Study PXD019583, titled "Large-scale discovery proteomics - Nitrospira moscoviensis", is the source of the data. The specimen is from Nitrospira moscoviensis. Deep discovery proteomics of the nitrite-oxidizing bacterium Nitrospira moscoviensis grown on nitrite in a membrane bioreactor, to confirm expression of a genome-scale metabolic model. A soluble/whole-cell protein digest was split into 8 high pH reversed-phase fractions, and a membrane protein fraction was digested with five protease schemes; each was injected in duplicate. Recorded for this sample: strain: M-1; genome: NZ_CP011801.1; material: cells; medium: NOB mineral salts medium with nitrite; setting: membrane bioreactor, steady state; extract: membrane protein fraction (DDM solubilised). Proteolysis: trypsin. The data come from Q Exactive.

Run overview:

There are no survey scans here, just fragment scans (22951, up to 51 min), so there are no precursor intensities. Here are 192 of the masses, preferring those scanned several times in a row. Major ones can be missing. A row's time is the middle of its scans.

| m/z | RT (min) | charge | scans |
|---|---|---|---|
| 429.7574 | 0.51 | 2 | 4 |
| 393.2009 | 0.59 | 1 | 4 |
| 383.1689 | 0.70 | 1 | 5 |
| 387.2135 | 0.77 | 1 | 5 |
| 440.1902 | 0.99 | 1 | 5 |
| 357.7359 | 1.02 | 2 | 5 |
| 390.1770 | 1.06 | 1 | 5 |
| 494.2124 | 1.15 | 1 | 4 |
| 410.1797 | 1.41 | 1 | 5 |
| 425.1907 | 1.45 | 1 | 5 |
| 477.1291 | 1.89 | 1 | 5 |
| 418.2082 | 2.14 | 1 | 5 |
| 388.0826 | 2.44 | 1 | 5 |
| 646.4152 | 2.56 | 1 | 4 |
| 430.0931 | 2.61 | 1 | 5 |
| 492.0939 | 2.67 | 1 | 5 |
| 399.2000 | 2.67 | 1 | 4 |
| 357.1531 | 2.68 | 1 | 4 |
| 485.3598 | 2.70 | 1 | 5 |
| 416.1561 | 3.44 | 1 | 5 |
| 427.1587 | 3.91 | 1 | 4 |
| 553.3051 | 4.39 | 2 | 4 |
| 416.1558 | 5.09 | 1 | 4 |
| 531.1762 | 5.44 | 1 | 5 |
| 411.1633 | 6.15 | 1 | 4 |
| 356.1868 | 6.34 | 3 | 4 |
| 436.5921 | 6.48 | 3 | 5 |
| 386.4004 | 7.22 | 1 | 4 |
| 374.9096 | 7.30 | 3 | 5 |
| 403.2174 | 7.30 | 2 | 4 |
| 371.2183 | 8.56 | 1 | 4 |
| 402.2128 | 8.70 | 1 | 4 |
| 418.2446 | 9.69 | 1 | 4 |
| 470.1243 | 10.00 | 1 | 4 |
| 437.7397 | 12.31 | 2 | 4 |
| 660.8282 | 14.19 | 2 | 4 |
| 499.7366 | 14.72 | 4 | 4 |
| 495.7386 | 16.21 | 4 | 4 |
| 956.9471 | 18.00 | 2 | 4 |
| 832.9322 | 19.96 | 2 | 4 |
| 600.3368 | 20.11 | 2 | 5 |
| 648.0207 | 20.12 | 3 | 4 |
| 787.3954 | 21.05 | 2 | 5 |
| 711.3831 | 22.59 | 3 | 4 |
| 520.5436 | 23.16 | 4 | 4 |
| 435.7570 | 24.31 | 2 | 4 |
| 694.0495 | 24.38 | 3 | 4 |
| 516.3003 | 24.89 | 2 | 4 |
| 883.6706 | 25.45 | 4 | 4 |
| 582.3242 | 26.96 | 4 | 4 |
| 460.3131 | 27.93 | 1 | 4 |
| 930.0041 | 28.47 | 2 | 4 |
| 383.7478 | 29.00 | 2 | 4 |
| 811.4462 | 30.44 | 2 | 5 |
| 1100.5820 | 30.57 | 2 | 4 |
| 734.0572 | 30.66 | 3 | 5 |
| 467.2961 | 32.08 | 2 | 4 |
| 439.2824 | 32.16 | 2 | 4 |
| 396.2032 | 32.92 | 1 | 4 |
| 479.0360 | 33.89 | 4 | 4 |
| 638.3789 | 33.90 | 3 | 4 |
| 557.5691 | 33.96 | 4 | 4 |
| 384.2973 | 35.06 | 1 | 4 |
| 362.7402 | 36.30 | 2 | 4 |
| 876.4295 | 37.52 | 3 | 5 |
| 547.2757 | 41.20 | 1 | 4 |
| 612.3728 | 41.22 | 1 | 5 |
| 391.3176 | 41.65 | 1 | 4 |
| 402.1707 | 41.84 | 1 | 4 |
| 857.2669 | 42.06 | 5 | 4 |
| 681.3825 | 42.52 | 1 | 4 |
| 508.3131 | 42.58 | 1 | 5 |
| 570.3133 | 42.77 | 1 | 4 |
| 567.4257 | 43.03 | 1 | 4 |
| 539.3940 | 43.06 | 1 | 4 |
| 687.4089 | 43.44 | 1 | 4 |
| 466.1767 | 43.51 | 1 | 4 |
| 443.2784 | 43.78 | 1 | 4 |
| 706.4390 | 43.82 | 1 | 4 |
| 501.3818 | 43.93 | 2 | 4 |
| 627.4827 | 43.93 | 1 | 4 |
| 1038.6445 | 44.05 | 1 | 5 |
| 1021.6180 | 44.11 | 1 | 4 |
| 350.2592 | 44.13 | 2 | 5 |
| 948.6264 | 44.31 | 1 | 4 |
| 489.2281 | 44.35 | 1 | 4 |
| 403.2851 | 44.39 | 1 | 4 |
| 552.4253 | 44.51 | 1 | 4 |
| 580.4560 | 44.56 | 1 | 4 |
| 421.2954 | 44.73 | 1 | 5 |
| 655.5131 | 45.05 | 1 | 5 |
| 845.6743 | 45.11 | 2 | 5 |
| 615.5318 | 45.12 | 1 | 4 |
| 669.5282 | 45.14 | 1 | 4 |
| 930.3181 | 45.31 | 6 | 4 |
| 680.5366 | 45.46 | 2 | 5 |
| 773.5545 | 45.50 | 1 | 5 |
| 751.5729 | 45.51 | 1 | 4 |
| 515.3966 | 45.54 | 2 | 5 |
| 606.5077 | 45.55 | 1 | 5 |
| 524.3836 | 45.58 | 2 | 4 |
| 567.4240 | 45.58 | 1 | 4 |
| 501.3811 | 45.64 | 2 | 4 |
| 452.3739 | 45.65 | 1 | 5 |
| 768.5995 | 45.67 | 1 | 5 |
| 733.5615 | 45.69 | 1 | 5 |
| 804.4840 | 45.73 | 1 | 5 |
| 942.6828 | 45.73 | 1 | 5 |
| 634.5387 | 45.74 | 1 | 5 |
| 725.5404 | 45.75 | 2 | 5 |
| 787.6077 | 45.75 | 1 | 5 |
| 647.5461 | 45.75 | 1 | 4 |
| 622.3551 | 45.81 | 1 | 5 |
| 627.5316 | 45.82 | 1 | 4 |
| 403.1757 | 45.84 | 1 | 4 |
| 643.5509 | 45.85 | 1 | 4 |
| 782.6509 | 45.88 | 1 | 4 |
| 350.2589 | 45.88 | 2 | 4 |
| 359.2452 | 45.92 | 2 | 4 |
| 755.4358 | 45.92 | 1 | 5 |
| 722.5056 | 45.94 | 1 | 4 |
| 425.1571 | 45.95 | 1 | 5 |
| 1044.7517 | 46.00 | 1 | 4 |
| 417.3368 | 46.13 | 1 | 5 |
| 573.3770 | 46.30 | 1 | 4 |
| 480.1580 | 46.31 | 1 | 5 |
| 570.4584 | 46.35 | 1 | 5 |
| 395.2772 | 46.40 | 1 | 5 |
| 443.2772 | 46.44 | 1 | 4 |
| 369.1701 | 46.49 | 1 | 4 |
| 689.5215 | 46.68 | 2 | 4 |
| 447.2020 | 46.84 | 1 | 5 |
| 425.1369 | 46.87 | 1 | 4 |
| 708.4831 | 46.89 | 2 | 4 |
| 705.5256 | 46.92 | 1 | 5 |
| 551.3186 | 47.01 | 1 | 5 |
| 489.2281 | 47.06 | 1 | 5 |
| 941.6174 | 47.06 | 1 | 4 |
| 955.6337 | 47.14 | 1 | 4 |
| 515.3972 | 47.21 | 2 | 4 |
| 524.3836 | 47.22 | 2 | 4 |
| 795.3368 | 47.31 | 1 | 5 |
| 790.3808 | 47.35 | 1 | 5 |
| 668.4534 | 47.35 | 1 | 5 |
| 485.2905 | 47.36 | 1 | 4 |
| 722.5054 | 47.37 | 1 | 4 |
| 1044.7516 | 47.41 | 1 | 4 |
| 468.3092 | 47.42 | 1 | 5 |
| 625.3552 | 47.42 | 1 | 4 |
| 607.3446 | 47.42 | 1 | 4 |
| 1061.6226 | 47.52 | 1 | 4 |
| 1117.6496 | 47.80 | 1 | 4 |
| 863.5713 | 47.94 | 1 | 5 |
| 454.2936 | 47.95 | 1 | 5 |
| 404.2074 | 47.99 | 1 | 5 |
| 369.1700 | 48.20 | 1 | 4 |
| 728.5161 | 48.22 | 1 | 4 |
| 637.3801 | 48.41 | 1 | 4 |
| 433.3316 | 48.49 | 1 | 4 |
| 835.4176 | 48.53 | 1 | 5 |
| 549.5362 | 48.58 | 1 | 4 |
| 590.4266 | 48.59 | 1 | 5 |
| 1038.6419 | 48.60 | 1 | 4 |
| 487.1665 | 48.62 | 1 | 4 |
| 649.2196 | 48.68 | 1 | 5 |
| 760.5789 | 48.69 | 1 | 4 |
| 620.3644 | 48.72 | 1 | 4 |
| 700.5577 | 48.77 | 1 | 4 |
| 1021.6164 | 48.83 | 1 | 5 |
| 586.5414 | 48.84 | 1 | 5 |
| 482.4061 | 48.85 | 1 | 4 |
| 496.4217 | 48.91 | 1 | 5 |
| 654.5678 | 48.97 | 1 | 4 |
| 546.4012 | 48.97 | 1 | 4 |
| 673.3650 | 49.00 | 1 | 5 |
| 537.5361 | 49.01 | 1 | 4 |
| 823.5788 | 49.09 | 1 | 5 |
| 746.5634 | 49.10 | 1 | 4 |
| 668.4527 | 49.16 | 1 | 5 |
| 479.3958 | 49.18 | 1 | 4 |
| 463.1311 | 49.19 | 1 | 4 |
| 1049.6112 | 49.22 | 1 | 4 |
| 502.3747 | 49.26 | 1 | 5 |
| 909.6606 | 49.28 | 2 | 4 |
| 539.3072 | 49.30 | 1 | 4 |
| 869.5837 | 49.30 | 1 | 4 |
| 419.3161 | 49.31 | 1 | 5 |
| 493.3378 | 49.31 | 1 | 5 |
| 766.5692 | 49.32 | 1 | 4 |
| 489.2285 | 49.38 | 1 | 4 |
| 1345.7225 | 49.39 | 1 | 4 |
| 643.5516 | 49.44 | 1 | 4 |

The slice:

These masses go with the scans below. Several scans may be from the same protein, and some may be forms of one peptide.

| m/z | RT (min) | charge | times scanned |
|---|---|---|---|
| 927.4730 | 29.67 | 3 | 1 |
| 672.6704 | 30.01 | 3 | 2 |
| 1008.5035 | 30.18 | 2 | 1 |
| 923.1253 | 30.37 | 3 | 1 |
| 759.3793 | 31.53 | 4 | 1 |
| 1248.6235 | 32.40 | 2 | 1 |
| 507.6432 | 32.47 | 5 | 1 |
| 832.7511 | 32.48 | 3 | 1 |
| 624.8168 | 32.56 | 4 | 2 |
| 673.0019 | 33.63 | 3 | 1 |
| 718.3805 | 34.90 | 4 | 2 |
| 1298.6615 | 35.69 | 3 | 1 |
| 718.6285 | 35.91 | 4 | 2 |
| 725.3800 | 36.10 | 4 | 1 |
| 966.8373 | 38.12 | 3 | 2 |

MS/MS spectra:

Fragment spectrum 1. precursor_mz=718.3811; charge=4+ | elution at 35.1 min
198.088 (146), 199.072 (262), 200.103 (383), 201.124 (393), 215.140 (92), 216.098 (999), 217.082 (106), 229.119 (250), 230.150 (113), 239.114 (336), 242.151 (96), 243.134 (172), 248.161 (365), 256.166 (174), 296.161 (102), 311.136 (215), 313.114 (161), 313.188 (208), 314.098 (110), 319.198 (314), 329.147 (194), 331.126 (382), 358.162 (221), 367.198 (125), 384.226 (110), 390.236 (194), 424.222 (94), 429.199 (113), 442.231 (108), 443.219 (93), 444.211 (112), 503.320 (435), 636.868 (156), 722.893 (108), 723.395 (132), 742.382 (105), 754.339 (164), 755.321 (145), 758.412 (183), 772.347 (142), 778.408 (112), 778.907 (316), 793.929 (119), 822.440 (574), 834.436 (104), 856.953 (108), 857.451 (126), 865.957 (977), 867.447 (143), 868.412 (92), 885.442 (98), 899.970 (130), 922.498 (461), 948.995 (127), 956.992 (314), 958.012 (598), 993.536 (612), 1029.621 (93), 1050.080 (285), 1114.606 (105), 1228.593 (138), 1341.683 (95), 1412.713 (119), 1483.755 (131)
Candidate: NTDLEAQLAALSGAAGDKDRLAADLAATK, probability 0.99
From: Putative Outer membrane protein, OmpA/MotB family (NITMOv2_0198, A0A0K2G6R5)
Assignments: 198.088 b2-H2O | 199.072 b2-NH3 | 200.103 internal AQ | 201.124 internal LS | 215.140 internal LE-CO | 216.098 b2 | 217.082 internal TD | 229.119 internal DL | 230.150 y2-H2O | 242.151 internal QL | 243.134 internal LE | 248.161 y2 | 256.166 internal LAA | 311.136 internal EAQ-H2O | 313.114 b3-H2O | 313.188 internal AQL | 314.098 b3-NH3 | 319.198 y3 | 329.147 internal EAQ | 331.126 b3 | 358.162 internal DLE | 384.226 internal AQLA | 390.236 y4 | 429.199 internal DLEA | 442.231 internal LEAQ | 444.211 b4 | 503.320 y5 | 636.868 y12^2 | 722.893 y14^2 | 723.395 y14^2 isotope | 754.339 b7-H2O | 755.321 b7-NH3 | 758.412 y15^2 | 772.347 b7 | 793.929 y16^2 | 822.440 y17^2 | 856.953 y18-H2O^2 | 857.451 y18-NH3^2 | 865.957 y18^2 | 868.412 b8-NH3 | 885.442 b8 | 922.498 y19^2 | 958.012 y20^2 | 993.536 y21^2 | 1050.080 y22^2 | 1483.755 b16

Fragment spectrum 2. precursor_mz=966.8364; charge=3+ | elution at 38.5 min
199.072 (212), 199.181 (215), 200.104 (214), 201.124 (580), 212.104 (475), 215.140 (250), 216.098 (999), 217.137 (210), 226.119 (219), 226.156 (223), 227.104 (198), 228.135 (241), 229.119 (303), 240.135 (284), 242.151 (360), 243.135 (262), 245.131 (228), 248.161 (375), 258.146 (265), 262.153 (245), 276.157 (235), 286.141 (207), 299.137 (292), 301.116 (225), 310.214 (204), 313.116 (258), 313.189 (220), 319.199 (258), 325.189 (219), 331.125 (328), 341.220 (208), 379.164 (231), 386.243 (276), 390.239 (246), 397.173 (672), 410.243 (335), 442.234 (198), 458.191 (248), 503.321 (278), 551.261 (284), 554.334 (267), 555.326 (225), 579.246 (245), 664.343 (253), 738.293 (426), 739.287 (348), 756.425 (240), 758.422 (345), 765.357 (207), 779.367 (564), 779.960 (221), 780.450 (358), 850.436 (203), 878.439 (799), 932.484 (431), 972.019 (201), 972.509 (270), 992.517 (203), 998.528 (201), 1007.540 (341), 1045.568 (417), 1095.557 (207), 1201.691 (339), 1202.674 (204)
Candidate: NTDLEAQLAALS(+27.99)GAAGDKDRLAADLAATK, probability 0.25; alternatively NTDLEAQLAALSGAAGDK(+27.99)DRLAADLAATK, probability 0.10; alternatively anything else, probability 0.65
These differ only in where the modification sits.
From: Putative Outer membrane protein, OmpA/MotB family (NITMOv2_0198, A0A0K2G6R5), if the peptide is right
Assignments (best match): 199.072 b2-NH3 | 200.104 internal GAA | 216.098 b2 | 248.161 y2 | 286.141 internal LS(+27.99)G | 313.116 b3-H2O | 313.189 internal AQL | 319.199 y3 | 331.125 b3 | 390.239 y4 | 442.234 internal LEAQ | 503.321 y5 | 758.422 y15^2 | 972.019 y20^2 | 998.528 y21-H2O^2 | 1007.540 y21^2

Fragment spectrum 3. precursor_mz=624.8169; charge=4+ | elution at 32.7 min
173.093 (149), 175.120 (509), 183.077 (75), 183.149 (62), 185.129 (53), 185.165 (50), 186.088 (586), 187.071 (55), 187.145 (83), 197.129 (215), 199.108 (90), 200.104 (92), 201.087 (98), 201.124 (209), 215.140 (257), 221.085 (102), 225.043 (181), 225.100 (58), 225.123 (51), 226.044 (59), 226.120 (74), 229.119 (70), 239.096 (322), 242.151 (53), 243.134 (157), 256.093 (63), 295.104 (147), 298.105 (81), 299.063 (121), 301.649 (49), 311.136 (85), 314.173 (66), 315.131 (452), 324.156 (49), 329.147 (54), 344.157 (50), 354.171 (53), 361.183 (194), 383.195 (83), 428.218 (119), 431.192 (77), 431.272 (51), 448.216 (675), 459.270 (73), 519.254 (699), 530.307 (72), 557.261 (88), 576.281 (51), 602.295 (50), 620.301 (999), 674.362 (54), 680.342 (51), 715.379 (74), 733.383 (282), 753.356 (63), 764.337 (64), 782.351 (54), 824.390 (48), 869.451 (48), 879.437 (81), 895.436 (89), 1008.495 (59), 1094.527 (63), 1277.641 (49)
Candidate: NAELEAQLAAAHSEASGLLTASGER, probability 0.99
From: Putative Outer membrane protein, OmpA/MotB family (NITMOv2_0198, A0A0K2G6R5)
Assignments: 173.093 internal TA | 175.120 y1 | 183.077 internal AE-H2O | 185.129 internal LA | 186.088 b2 | 187.071 internal GE | 187.145 internal LT-CO | 197.129 internal LT-H2O | 200.104 internal AQ | 201.087 internal AE | 215.140 internal LT | 225.100 internal HS | 225.123 internal EL-H2O | 242.151 internal QL | 243.134 internal EL | 298.105 b3-NH3 | 301.649 y6-H2O^2 | 311.136 internal EAQ-H2O | 314.173 internal AEL | 315.131 b3 | 329.147 internal EAQ | 344.157 y3-NH3 | 361.183 y3 | 428.218 b4 | 431.192 y4-NH3 | 448.216 y4 | 519.254 y5 | 557.261 b5 | 602.295 y6-H2O | 620.301 y6 | 715.379 y7-H2O | 733.383 y7 | 869.451 b8 | 1277.641 y13

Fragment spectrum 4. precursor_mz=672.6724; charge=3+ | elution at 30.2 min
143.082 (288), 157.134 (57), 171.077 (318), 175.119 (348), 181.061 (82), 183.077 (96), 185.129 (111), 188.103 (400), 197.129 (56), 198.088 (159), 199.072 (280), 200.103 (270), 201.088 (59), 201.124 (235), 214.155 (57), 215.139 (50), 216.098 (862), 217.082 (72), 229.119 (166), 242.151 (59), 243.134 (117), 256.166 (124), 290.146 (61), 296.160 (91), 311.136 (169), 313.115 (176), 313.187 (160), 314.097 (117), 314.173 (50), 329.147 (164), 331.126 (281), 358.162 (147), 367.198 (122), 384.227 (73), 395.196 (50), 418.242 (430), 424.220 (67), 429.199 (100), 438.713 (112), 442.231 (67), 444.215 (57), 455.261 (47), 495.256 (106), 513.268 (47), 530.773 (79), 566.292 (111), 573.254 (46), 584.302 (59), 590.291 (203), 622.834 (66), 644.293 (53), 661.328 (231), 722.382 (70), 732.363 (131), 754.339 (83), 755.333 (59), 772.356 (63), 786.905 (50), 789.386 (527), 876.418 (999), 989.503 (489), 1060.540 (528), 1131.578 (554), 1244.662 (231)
Against scan 1, the neutral mass is about 854.50 Da lighter. Shared peaks include that scan's b2, b3, b4 and b7. Shifted by that mass, divided by the ion's charge: that scan's y17^2 to 395.196 (y8^2 here), y18^2 to 438.713 (y9^2 here), y19^2 to 495.256 (y10^2 here), y20^2 to 530.773 (y11^2 here), y21^2 to 566.292 (y12^2 here).
Candidate: NTDLEAQLAALSGAAGDKDR, probability 0.99
From: Putative Outer membrane protein, OmpA/MotB family (NITMOv2_0198, A0A0K2G6R5)
Assignments: 143.082 internal AA | 157.134 internal LA-CO | 175.119 y1 | 183.077 internal EA-H2O | 185.129 internal LA | 188.103 a2 | 198.088 b2-H2O | 199.072 b2-NH3 | 200.103 internal AQ | 201.088 internal EA | 201.124 internal LS | 214.155 internal QL-CO | 215.139 internal LE-CO | 216.098 b2 | 217.082 internal TD | 229.119 internal DL | 242.151 internal QL | 243.134 internal LE | 256.166 internal LAA | 290.146 y2 | 296.160 internal LEA-H2O | 311.136 internal EAQ-H2O | 313.115 b3-H2O | 313.187 internal AQL | 314.097 b3-NH3 | 314.173 internal LEA | 329.147 internal EAQ | 331.126 b3 | 358.162 internal DLE | 384.227 internal AQLA | 395.196 y8^2 | 418.242 y3 | 429.199 internal DLEA | 438.713 y9^2 | 442.231 internal LEAQ | 444.215 b4 | 495.256 y10^2 | 530.773 y11^2 | 566.292 y12^2 | 573.254 b5 | 590.291 y5 | 622.834 y13^2 | 644.293 b6 | 661.328 y6 | 722.382 y15^2 | 732.363 y7 | 754.339 b7-H2O | 772.356 b7 | 786.905 y16^2 | 789.386 y8 | 876.418 y9 | 989.503 y10 | 1060.540 y11 | 1131.578 y12 | 1244.662 y13

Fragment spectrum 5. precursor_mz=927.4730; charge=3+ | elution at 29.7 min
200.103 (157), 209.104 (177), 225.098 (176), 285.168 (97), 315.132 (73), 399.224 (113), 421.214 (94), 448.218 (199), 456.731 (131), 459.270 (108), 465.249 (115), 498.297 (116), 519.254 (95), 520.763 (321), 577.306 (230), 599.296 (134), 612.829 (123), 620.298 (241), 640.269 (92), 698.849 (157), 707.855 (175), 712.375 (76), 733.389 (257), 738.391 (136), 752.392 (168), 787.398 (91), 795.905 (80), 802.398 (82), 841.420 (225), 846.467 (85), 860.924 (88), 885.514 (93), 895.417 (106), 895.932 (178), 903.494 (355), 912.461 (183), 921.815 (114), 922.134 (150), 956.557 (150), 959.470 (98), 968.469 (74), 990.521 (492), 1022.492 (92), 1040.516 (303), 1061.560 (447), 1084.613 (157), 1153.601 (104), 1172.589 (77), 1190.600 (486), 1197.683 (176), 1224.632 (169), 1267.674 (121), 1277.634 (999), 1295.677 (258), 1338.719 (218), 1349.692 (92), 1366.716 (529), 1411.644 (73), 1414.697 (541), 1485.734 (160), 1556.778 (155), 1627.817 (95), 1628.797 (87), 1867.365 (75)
Relative to scan 3, this peptide measures about 284.16 Da heavier. The peaks in common include that scan's y4, y5, y6, y7 and y13. Moved by the same mass: scan 3's b3 to 599.296 (b5 here), b4 to 712.375 (b6 here), b5 to 841.420 (b7 here), b8 to 1153.601 (b10 here).
Candidate: QRNAELEAQLAAAHSEASGLLTASGER, probability 0.98
From: Putative Outer membrane protein, OmpA/MotB family (NITMOv2_0198, A0A0K2G6R5)
Assignments: 200.103 internal AQ | 209.104 internal AH | 225.098 internal HS | 285.168 b2 | 315.132 internal NAE | 421.214 b7^2 | 448.218 y4 | 456.731 b8^2 | 519.254 y5 | 520.763 b9^2 | 577.306 b10^2 | 599.296 b5 | 612.829 b11^2 | 620.298 y6 | 698.849 y14-H2O^2 | 707.855 y14^2 | 712.375 b6 | 733.389 y7 | 752.392 b14^2 | 787.398 b15-NH3^2 | 795.905 b15^2 | 841.420 b7 | 846.467 y8 | 895.417 b8-NH3 | 895.932 b17^2 | 903.494 y9 | 912.461 b8 | 959.470 b19-NH3^2 | 990.521 y10 | 1022.492 b9-H2O | 1040.516 b9 | 1061.560 y11 | 1153.601 b10 | 1172.589 y12-H2O | 1190.600 y12 | 1224.632 b11 | 1267.674 a12 | 1277.634 y13 | 1295.677 b12 | 1338.719 a13 | 1349.692 b13-NH3 | 1366.716 b13 | 1414.697 y14 | 1485.734 y15 | 1556.778 y16 | 1627.817 y17

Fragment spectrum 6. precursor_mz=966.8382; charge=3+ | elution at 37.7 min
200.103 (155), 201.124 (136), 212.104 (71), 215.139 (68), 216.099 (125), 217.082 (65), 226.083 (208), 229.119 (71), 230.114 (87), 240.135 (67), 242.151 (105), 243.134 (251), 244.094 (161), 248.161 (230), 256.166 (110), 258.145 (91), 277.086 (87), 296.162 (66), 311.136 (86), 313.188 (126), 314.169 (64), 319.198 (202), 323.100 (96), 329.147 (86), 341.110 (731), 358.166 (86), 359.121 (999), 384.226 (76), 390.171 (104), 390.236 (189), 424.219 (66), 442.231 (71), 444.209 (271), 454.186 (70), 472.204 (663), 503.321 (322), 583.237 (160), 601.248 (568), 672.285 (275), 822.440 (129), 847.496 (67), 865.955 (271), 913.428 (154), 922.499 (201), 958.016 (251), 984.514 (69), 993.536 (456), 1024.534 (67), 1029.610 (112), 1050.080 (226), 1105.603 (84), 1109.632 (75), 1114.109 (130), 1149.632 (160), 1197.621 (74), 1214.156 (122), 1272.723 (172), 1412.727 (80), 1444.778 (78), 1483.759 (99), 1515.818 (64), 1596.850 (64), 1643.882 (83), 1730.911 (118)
Compared with scan 1, the neutral mass is about 28.00 Da heavier. The peaks in common include that scan's y4, y5, y17^2, y18^2, y19^2, y20^2, y21^2 and y22^2. Shifted by that mass: that scan's b2 to 244.094, b3 to 359.121, b4 to 472.204, b8 to 913.428.
Candidate: (+27.99)-NTDLEAQLAALSGAAGDKDRLAADLAATK, probability 0.90
From: Putative Outer membrane protein, OmpA/MotB family (NITMOv2_0198, A0A0K2G6R5)
Assignments: 200.103 internal AQ | 201.124 internal LS | 215.139 internal LE-CO | 216.099 a2 | 217.082 internal TD | 226.083 b2-H2O | 229.119 internal DL | 240.135 internal LSG-H2O | 242.151 internal QL | 243.134 internal LE | 244.094 b2 | 248.161 y2 | 256.166 internal LAA | 258.145 internal LSG | 296.162 internal LEA-H2O | 311.136 internal EAQ-H2O | 313.188 internal AQL | 314.169 internal LEA | 319.198 y3 | 329.147 internal EAQ | 341.110 b3-H2O | 359.121 b3 | 384.226 internal AQLA | 390.236 y4 | 442.231 internal LEAQ | 444.209 a4 | 472.204 b4 | 503.321 y5 | 583.237 b5-H2O | 601.248 b5 | 672.285 b6 | 822.440 y17^2 | 865.955 y18^2 | 913.428 b8 | 922.499 y19^2 | 958.016 y20^2 | 993.536 y21^2 | 1029.610 y10 | 1050.080 y22^2 | 1105.603 y23-NH3^2 | 1114.109 y23^2 | 1149.632 y24^2 | 1214.156 y25^2 | 1272.723 y12 | 1444.778 y14 | 1515.818 y15 | 1643.882 y17 | 1730.911 y18

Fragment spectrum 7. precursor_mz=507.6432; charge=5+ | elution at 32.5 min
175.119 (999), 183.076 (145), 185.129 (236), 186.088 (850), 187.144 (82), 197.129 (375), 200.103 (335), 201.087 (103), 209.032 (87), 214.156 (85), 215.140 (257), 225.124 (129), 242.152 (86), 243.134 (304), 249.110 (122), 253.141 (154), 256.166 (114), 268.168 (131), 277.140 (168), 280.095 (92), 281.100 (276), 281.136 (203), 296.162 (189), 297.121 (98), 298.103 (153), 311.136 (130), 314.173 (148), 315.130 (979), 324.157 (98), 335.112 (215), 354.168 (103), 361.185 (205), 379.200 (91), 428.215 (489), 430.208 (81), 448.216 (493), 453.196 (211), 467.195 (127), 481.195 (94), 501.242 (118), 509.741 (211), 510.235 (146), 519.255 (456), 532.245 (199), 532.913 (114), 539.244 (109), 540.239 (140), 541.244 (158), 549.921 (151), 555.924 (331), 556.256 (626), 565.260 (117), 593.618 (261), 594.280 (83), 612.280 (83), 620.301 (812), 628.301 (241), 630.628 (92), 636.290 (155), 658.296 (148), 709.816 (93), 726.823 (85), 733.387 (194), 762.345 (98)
Against scan 3, the neutral mass is about 37.94 Da heavier. Recurring here: that scan's b3, b4, y1, y3, y4, y5, y6 and y7.
Candidate: NAELEAQLAAAHSEASGLLTASGER with a calcium ion in place of two protons (+37.947 Da) (unlocalised), probability 0.90
From: Putative Outer membrane protein, OmpA/MotB family (NITMOv2_0198, A0A0K2G6R5)
Assignments: 175.119 y1 | 183.076 internal AE-H2O | 185.129 internal LA | 186.088 b2 | 187.144 internal LT-CO | 197.129 internal LT-H2O | 200.103 internal AQ | 201.087 internal AE | 214.156 internal QL-CO | 215.140 internal LT | 225.124 internal EL-H2O | 242.152 internal QL | 243.134 internal EL | 256.166 internal LAA | 296.162 internal AEL-H2O | 297.121 b3-H2O | 298.103 b3-NH3 | 314.173 internal AEL | 315.130 b3 | 361.185 y3 | 428.215 b4 | 430.208 y4-H2O | 448.216 y4 | 501.242 y5-H2O | 519.255 y5 | 532.245 y16^3 | 539.244 b5-H2O | 555.924 y17^3 | 556.256 y17^3 isotope | 593.618 y18^3 | 620.301 y6 | 628.301 b6 | 658.296 y13^2 | 726.823 y14^2 | 733.387 y7 | 762.345 y15^2

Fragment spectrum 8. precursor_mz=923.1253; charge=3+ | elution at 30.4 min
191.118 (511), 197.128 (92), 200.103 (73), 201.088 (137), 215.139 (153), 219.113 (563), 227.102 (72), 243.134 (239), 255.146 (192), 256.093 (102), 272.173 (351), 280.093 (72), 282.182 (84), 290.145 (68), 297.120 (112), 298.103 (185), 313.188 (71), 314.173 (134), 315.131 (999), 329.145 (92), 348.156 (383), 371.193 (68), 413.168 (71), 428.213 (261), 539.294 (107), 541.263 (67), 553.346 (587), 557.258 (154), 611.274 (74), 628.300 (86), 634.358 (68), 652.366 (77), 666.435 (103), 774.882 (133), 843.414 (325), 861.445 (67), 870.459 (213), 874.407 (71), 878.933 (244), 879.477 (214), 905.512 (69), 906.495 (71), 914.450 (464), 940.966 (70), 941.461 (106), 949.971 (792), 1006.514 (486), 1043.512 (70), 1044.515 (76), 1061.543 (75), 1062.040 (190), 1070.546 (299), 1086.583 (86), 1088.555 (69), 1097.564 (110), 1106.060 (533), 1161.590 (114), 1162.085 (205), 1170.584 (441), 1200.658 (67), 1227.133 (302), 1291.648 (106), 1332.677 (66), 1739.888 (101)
Compared with scan 3, the neutral mass is about 271.12 Da heavier. Recurring here: scan 3's b3, b4 and b5.
Candidate: NAELEAQLAAAHSEASGLLTASGERDR, probability 0.99
From: Putative Outer membrane protein, OmpA/MotB family (NITMOv2_0198, A0A0K2G6R5)
Assignments: 197.128 internal LT-H2O | 200.103 internal AQ | 201.088 internal AE | 215.139 internal LT | 243.134 internal EL | 290.145 y2 | 297.120 b3-H2O | 298.103 b3-NH3 | 313.188 internal AQL | 314.173 internal AEL | 315.131 b3 | 329.145 internal EAQ | 428.213 b4 | 557.258 b5 | 611.274 b6-NH3 | 628.300 b6 | 774.882 y15^2 | 843.414 y16^2 | 874.407 y8-NH3 | 878.933 y17^2 | 914.450 y18^2 | 940.966 y19-H2O^2 | 941.461 y19-NH3^2 | 949.971 y19^2 | 1006.514 y20^2 | 1061.543 y21-H2O^2 | 1062.040 y21-NH3^2 | 1070.546 y21^2 | 1106.060 y22^2 | 1161.590 y23-H2O^2 | 1162.085 y23-H2O^2 isotope | 1170.584 y23^2 | 1227.133 y24^2 | 1291.648 y25^2 | 1332.677 y13

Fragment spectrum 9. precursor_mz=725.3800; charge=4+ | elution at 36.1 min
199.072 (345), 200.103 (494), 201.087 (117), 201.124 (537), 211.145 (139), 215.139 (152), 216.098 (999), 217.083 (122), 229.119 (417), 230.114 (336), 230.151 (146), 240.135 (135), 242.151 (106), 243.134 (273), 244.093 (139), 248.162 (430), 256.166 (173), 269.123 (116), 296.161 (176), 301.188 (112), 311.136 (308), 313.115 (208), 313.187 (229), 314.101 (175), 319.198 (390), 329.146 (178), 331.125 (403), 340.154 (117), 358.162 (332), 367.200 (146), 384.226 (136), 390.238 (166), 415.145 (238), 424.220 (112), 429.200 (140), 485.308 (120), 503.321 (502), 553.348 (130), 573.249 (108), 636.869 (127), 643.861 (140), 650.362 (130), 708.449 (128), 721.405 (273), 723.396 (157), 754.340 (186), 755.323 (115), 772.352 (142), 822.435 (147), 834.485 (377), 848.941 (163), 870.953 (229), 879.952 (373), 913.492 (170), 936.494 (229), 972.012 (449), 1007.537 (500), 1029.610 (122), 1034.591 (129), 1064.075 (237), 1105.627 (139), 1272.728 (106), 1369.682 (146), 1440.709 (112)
Same neutral mass as scan 6, in a different charge state, but 2 min earlier. A modification may sit on another residue here, which would move the fragments between the two sites. Recurring here: that scan's y2, y3, y4, y5, y10, y12 and y17^2.
Candidate: NTDLEAQLAALS(+27.99)GAAGDKDRLAADLAATK, probability 0.90
From: Putative Outer membrane protein, OmpA/MotB family (NITMOv2_0198, A0A0K2G6R5)
Assignments: 199.072 b2-NH3 | 200.103 internal AQ | 201.087 internal EA | 201.124 internal DL-CO | 215.139 internal LE-CO | 216.098 b2 | 217.083 internal TD | 229.119 internal DL | 230.151 y2-H2O | 242.151 internal QL | 243.134 internal LE | 244.093 internal S(+27.99)GA | 248.162 y2 | 256.166 internal LAA | 301.188 y3-H2O | 311.136 internal EAQ-H2O | 313.115 b3-H2O | 313.187 internal AQL | 314.101 b3-NH3 | 319.198 y3 | 329.146 internal EAQ | 331.125 b3 | 358.162 internal DLE | 384.226 internal AQLA | 390.238 y4 | 429.200 internal DLEA | 485.308 y5-H2O | 503.321 y5 | 573.249 b5 | 636.869 y12^2 | 754.340 b7-H2O | 755.323 b7-NH3 | 772.352 b7 | 822.435 y17^2 | 870.953 y18-H2O^2 | 879.952 y18^2 | 936.494 y19^2 | 972.012 y20^2 | 1007.537 y21^2 | 1029.610 y10 | 1064.075 y22^2 | 1272.728 y12

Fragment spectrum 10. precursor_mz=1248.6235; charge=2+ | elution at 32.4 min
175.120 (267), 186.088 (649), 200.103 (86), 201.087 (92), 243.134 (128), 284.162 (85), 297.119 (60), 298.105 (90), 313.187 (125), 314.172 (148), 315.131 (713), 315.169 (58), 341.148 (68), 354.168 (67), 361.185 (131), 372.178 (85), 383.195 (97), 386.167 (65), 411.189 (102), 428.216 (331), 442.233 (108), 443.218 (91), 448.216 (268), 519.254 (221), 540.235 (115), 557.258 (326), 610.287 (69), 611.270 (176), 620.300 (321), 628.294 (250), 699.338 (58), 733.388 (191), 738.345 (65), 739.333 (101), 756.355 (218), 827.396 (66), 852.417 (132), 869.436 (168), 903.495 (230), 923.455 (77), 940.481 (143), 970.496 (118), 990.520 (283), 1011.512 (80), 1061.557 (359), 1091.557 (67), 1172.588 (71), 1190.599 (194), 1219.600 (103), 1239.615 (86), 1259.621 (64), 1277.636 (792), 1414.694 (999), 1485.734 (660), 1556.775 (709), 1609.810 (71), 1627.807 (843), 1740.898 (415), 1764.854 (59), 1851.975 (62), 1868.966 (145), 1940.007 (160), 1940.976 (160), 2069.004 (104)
The same neutral mass as scan 3, in a different charge state and at about the same time. Shared peaks include that scan's b8, y1, y3, y4, y5, y6, y7 and y13.
Candidate: NAELEAQLAAAHSEASGLLTASGER, probability 0.99
From: Putative Outer membrane protein, OmpA/MotB family (NITMOv2_0198, A0A0K2G6R5)
Assignments: 175.120 y1 | 186.088 b2 | 200.103 internal AQ | 201.087 internal AE | 243.134 internal EL | 297.119 b3-H2O | 298.105 b3-NH3 | 313.187 internal AQL | 314.172 internal AEL | 315.131 b3 | 354.168 internal ELE-H2O | 361.185 y3 | 372.178 internal ELE | 411.189 b4-NH3 | 428.216 b4 | 442.233 internal LEAQ | 443.218 internal AELE | 448.216 y4 | 519.254 y5 | 540.235 b5-NH3 | 557.258 b5 | 610.287 b6-H2O | 611.270 b6-NH3 | 620.300 y6 | 628.294 b6 | 699.338 y14-NH3^2 | 733.388 y7 | 738.345 b7-H2O | 739.333 b7-NH3 | 756.355 b7 | 852.417 b8-NH3 | 869.436 b8 | 903.495 y9 | 923.455 b9-NH3 | 940.481 b9 | 970.496 y20^2 | 990.520 y10 | 1011.512 b10 | 1061.557 y11 | 1091.557 y22^2 | 1172.588 y12-H2O | 1190.599 y12 | 1219.600 b12 | 1239.615 precursor-H2O^2 | 1259.621 y13-H2O | 1277.636 y13 | 1414.694 y14 | 1485.734 y15 | 1556.775 y16 | 1609.810 y17-H2O | 1627.807 y17 | 1740.898 y18 | 1868.966 y19 | 1940.007 y20 | 2069.004 y21

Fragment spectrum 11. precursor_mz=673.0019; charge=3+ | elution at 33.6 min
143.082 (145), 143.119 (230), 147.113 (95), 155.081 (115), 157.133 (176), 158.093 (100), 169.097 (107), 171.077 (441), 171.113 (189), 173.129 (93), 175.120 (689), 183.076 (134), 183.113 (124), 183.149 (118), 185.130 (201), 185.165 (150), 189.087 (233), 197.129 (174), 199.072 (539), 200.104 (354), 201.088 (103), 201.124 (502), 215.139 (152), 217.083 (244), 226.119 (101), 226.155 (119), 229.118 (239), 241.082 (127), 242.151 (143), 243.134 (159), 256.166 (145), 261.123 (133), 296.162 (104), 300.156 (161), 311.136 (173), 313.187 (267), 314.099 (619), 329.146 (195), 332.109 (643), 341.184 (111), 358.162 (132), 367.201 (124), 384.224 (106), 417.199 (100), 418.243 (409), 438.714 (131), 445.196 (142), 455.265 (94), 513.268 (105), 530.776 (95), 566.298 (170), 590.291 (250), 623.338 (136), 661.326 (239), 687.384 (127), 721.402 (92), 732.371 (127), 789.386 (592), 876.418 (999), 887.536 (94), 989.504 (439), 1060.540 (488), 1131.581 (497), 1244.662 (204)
Relative to scan 4, this peptide measures about 0.99 Da heavier. The peaks in common include scan 4's y9, y9^2, y10, y11, y11^2, y12, y12^2 and y13. Shifted by that mass: scan 4's b2 to 217.083, b3 to 332.109, b4 to 445.196.
Candidate: N(+0.98)TDLEAQLAALSGAAGDKDR, probability 0.95
From: Putative Outer membrane protein, OmpA/MotB family (NITMOv2_0198, A0A0K2G6R5)
Assignments: 143.082 internal AA | 157.133 internal LA-CO | 158.093 y1-NH3 | 173.129 internal LS-CO | 175.120 y1 | 183.076 internal EA-H2O | 183.113 internal LS-H2O | 185.130 internal LA | 189.087 a2 | 199.072 b2-H2O | 200.104 internal AQ | 201.088 internal EA | 201.124 internal LS | 215.139 internal LE-CO | 217.083 b2 | 229.118 internal DL | 242.151 internal QL | 243.134 internal LE | 256.166 internal LAA | 311.136 internal EAQ-H2O | 313.187 internal AQL | 314.099 b3-H2O | 329.146 internal EAQ | 332.109 b3 | 358.162 internal DLE | 384.224 internal AQLA | 417.199 a4 | 418.243 y3 | 438.714 y9^2 | 445.196 b4 | 530.776 y11^2 | 566.298 y12^2 | 590.291 y5 | 661.326 y6 | 732.371 y7 | 789.386 y8 | 876.418 y9 | 989.504 y10 | 1060.540 y11 | 1131.581 y12 | 1244.662 y13

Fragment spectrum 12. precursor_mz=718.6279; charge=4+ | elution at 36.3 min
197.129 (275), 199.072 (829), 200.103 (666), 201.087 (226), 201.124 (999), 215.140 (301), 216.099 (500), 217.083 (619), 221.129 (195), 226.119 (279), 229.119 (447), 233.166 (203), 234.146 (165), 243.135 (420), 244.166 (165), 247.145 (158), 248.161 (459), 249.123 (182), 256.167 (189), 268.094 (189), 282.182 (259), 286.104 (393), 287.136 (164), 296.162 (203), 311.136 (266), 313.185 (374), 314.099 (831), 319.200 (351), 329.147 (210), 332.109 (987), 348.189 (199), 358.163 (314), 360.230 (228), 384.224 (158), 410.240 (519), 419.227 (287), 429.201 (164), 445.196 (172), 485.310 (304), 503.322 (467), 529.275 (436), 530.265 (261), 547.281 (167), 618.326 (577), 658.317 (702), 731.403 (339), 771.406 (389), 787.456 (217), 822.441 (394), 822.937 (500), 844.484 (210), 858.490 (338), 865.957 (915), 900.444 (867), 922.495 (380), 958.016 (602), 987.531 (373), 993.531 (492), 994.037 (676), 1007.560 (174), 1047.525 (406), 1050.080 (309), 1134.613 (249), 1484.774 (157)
Compared with scan 1, this peptide measures about 0.99 Da heavier. Recurring here: that scan's y3, y5, y17^2, y18^2, y19^2, y20^2, y21^2 and y22^2. Shifted by that mass: that scan's b2 to 217.083, b3 to 332.109, b4 to 445.196.
Candidate: N(+0.98)TDLEAQLAALSGAAGDKDRLAADLAATK, probability 0.80; alternatively anything else, probability 0.20
From: Putative Outer membrane protein, OmpA/MotB family (NITMOv2_0198, A0A0K2G6R5), if the peptide is right
Assignments: 199.072 b2-H2O | 200.103 internal GAA | 216.099 internal SGA | 217.083 b2 | 248.161 y2 | 256.167 internal LAA | 287.136 internal SGAA | 311.136 internal EAQ-H2O | 313.185 internal AQL | 314.099 b3-H2O | 319.200 y3 | 329.147 internal EAQ | 332.109 b3 | 358.163 internal DLE | 384.224 internal AQLA | 429.201 internal DLEA | 445.196 b4 | 485.310 y5-H2O | 503.322 y5 | 822.441 y17^2 | 822.937 y17^2 isotope | 865.957 y18^2 | 922.495 y19^2 | 958.016 y20^2 | 993.531 y21^2 | 994.037 y21^2 isotope | 1047.525 b21-H2O^2 | 1050.080 y22^2

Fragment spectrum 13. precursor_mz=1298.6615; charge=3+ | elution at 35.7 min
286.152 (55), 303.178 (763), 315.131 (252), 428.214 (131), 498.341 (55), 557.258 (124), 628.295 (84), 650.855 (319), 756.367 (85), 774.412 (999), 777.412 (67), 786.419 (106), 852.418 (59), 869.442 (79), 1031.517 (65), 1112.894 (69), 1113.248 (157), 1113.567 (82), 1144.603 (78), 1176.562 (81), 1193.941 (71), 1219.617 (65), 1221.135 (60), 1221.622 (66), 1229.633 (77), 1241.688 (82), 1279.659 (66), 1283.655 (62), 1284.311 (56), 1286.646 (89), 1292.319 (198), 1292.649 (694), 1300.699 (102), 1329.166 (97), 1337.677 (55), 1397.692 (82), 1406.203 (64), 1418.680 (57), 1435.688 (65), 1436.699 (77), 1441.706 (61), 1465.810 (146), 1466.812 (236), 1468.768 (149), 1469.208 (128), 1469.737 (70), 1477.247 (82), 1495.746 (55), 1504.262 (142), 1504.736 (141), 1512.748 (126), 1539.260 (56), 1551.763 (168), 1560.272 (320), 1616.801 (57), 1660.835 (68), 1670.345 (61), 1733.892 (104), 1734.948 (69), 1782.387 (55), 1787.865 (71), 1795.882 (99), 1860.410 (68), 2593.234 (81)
Candidate: NAELEAQLAAAHSEASGLLTASGERDRLAADLSAAEQR selected as M+1, probability 0.90
From: Putative Outer membrane protein, OmpA/MotB family (NITMOv2_0198, A0A0K2G6R5)
Assignments: 286.152 y2-NH3 | 303.178 y2 | 315.131 b3 | 428.214 b4 | 557.258 b5 | 628.295 b6 | 650.855 y12^2 | 756.367 b7 | 774.412 y7 | 777.412 y14-H2O^2 | 786.419 y14^2 | 852.418 b8-NH3 | 869.442 b8 | 1031.517 y10 | 1113.567 y21-NH3^2 | 1144.603 y11 | 1219.617 b12 | 1221.135 y24-NH3^2 | 1229.633 y24^2 | 1283.655 y12-NH3 | 1292.319 precursor-H2O^3 | 1292.649 precursor-NH3^3 | 1300.699 y12 | 1329.166 y26-NH3^2 | 1337.677 y26^2 | 1406.203 y27^2 | 1418.680 b14-NH3 | 1435.688 b14 | 1436.699 b14 isotope | 1441.706 y28^2 | 1477.247 y29^2 | 1504.262 y30-NH3^2 | 1512.748 y30^2 | 1551.763 b31-NH3^2 | 1560.272 b31^2 | 1616.801 b32^2 | 1795.882 b36^2 | 2593.234 b26

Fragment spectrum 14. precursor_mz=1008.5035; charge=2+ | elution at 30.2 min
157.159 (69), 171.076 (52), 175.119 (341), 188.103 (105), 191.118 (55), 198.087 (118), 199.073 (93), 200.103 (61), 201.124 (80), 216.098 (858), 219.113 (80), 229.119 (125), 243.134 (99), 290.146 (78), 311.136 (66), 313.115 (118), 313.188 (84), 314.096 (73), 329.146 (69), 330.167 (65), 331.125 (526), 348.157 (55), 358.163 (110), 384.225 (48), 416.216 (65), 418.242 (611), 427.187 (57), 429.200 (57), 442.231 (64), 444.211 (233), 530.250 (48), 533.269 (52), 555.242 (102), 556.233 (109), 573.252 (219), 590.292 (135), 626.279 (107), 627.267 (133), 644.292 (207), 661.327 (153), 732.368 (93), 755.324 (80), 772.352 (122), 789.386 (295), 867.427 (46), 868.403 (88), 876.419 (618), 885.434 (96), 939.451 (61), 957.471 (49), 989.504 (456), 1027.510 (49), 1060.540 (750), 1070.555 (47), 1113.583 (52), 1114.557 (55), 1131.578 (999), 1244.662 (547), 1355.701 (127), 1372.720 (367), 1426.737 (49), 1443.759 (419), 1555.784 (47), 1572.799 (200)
The same neutral mass as scan 4, at another charge and at about the same time. Shared peaks include that scan's y6, y7, y8, y9, y10, y11, y12 and y13.
Candidate: NTDLEAQLAALSGAAGDKDR, probability 0.99
From: Putative Outer membrane protein, OmpA/MotB family (NITMOv2_0198, A0A0K2G6R5)
Assignments: 175.119 y1 | 188.103 a2 | 198.087 b2-H2O | 199.073 b2-NH3 | 200.103 internal AQ | 201.124 internal LS | 216.098 b2 | 229.119 internal DL | 243.134 internal LE | 290.146 y2 | 311.136 internal EAQ-H2O | 313.115 b3-H2O | 313.188 internal AQL | 314.096 b3-NH3 | 329.146 internal EAQ | 330.167 internal TDL | 331.125 b3 | 358.163 internal DLE | 384.225 internal AQLA | 416.216 a4 | 418.242 y3 | 427.187 b4-NH3 | 429.200 internal DLEA | 442.231 internal LEAQ | 444.211 b4 | 533.269 y4 | 555.242 b5-H2O | 573.252 b5 | 590.292 y5 | 626.279 b6-H2O | 627.267 b6-NH3 | 644.292 b6 | 661.327 y6 | 732.368 y7 | 755.324 b7-NH3 | 772.352 b7 | 789.386 y8 | 867.427 b8-H2O | 868.403 b8-NH3 | 876.419 y9 | 885.434 b8 | 939.451 b9-NH3 | 989.504 y10 | 1027.510 b10 | 1060.540 y11 | 1114.557 y12-NH3 | 1131.578 y12 | 1244.662 y13 | 1372.720 y14 | 1443.759 y15 | 1555.784 y16-NH3 | 1572.799 y16

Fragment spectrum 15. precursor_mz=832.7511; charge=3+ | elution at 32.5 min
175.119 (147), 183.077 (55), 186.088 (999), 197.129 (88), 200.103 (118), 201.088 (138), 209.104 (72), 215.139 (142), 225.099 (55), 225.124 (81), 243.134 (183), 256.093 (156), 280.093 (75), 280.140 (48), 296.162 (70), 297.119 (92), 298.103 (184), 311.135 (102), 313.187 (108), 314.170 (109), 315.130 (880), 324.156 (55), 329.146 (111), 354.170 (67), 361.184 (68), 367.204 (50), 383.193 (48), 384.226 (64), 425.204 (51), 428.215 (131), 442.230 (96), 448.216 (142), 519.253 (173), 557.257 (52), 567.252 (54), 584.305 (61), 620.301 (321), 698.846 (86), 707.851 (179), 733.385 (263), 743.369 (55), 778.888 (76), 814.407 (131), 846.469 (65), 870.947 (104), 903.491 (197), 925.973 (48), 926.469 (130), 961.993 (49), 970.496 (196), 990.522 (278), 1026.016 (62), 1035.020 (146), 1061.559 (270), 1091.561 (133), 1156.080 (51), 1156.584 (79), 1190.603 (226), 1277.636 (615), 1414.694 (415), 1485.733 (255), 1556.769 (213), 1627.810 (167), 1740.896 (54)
The same neutral mass as scan 10, at another charge and at about the same time. The peaks in common include that scan's y13, y14, y15, y16, y17, y18, y20^2 and y22^2.
Candidate: NAELEAQLAAAHSEASGLLTASGER, probability 0.99
From: Putative Outer membrane protein, OmpA/MotB family (NITMOv2_0198, A0A0K2G6R5)
Assignments: 175.119 y1 | 183.077 internal AE-H2O | 186.088 b2 | 197.129 internal LT-H2O | 200.103 internal AQ | 201.088 internal AE | 209.104 internal AH | 215.139 internal LT | 225.099 internal HS | 225.124 internal EL-H2O | 243.134 internal EL | 280.140 internal AAH | 296.162 internal AEL-H2O | 297.119 b3-H2O | 298.103 b3-NH3 | 311.135 internal EAQ-H2O | 313.187 internal AQL | 314.170 internal AEL | 315.130 b3 | 329.146 internal EAQ | 361.184 y3 | 384.226 internal AQLA | 428.215 b4 | 442.230 internal LEAQ | 448.216 y4 | 519.253 y5 | 557.257 b5 | 620.301 y6 | 698.846 y14-H2O^2 | 707.851 y14^2 | 733.385 y7 | 743.369 y15^2 | 778.888 y16^2 | 814.407 y17^2 | 846.469 y8 | 870.947 y18^2 | 903.491 y9 | 925.973 y19-H2O^2 | 926.469 y19-NH3^2 | 970.496 y20^2 | 990.522 y10 | 1026.016 y21-H2O^2 | 1035.020 y21^2 | 1061.559 y11 | 1091.561 y22^2 | 1156.080 y23^2 | 1156.584 y23^2 isotope | 1190.603 y12 | 1277.636 y13 | 1414.694 y14 | 1485.733 y15 | 1556.769 y16 | 1627.810 y17 | 1740.896 y18

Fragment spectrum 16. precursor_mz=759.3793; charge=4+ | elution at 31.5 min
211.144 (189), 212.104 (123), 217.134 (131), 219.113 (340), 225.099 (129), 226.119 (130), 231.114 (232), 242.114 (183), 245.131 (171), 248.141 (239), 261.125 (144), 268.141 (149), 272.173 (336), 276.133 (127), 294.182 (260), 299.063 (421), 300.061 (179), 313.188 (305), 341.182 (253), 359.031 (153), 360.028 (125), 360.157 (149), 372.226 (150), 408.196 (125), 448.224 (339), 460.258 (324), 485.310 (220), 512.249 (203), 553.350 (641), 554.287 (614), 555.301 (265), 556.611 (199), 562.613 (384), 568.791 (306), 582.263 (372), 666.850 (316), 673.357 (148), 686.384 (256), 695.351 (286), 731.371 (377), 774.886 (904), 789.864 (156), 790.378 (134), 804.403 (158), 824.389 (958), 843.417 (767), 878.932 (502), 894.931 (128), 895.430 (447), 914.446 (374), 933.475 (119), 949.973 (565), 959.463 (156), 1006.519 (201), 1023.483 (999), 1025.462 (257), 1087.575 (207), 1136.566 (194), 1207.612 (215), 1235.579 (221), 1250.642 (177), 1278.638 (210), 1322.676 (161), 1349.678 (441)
Compared with scan 8, the neutral mass is about 267.13 Da heavier. Recurring here: scan 8's y15^2, y16^2, y17^2, y18^2, y19^2 and y20^2. Shifted by that mass: scan 8's b3 to 582.263 (b5 here), b4 to 695.351 (b6 here), b5 to 824.389 (b7 here), b6 to 895.430 (b8 here).
Candidate: (-17.03)-QRNAELEAQLAAAHSEASGLLTASGERDR, probability 0.99
From: Putative Outer membrane protein, OmpA/MotB family (NITMOv2_0198, A0A0K2G6R5)
Assignments: 225.099 internal HS | 268.141 b2 | 313.188 internal AQL | 448.224 b8^2 | 512.249 b9^2 | 562.613 y16^3 | 568.791 b10^2 | 582.263 b5 | 666.850 y13^2 | 695.351 b6 | 731.371 y14^2 | 774.886 y15^2 | 790.378 y7 | 824.389 b7 | 843.417 y16^2 | 878.932 y17^2 | 895.430 b8 | 914.446 y18^2 | 949.973 y19^2 | 959.463 b19^2 | 1006.519 y20^2 | 1023.483 b9 | 1136.566 b10 | 1207.612 b11 | 1278.638 b12 | 1349.678 b13

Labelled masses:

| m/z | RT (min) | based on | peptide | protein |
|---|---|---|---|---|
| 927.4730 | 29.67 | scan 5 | QRNAELEAQLAAAHSEASGLLTASGER | Putative Outer membrane protein, OmpA/MotB family (A0A0K2G6R5) |
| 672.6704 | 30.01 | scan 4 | NTDLEAQLAALSGAAGDKDR | Putative Outer membrane protein, OmpA/MotB family (A0A0K2G6R5) |
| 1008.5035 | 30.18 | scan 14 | NTDLEAQLAALSGAAGDKDR | Putative Outer membrane protein, OmpA/MotB family (A0A0K2G6R5) |
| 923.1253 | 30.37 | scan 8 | NAELEAQLAAAHSEASGLLTASGERDR | Putative Outer membrane protein, OmpA/MotB family (A0A0K2G6R5) |
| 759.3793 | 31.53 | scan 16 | (-17.03)-QRNAELEAQLAAAHSEASGLLTASGERDR | Putative Outer membrane protein, OmpA/MotB family (A0A0K2G6R5) |
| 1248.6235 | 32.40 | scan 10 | NAELEAQLAAAHSEASGLLTASGER | Putative Outer membrane protein, OmpA/MotB family (A0A0K2G6R5) |
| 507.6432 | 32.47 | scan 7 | NAELEAQLAAAHSEASGLLTASGER with a calcium ion in place of two protons (+37.947 Da) (unlocalised) | Putative Outer membrane protein, OmpA/MotB family (A0A0K2G6R5) |
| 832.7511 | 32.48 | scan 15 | NAELEAQLAAAHSEASGLLTASGER | Putative Outer membrane protein, OmpA/MotB family (A0A0K2G6R5) |
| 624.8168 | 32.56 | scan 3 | NAELEAQLAAAHSEASGLLTASGER | Putative Outer membrane protein, OmpA/MotB family (A0A0K2G6R5) |
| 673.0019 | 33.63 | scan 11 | N(+0.98)TDLEAQLAALSGAAGDKDR | Putative Outer membrane protein, OmpA/MotB family (A0A0K2G6R5) |
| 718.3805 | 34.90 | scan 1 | NTDLEAQLAALSGAAGDKDRLAADLAATK | Putative Outer membrane protein, OmpA/MotB family (A0A0K2G6R5) |
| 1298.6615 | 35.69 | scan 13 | NAELEAQLAAAHSEASGLLTASGERDRLAADLSAAEQR selected as M+1 | Putative Outer membrane protein, OmpA/MotB family (A0A0K2G6R5) |
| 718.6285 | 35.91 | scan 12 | N(+0.98)TDLEAQLAALSGAAGDKDRLAADLAATK (uncertain) | Putative Outer membrane protein, OmpA/MotB family (A0A0K2G6R5), if the peptide is right |
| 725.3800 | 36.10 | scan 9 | NTDLEAQLAALS(+27.99)GAAGDKDRLAADLAATK | Putative Outer membrane protein, OmpA/MotB family (A0A0K2G6R5) |
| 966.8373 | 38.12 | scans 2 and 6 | (+27.99)-NTDLEAQLAALSGAAGDKDRLAADLAATK | Putative Outer membrane protein, OmpA/MotB family (A0A0K2G6R5) |

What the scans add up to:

- Scans 1, 3, 4, 5, 6, 7, 8, 9, 10, 11, 13, 14, 15 and 16: 7 peptides of Putative Outer membrane protein, OmpA/MotB family (NITMOv2_0198, A0A0K2G6R5). These scans cover residues 141-209 of its 415 residues. Scans 2 and 12 may belong here too.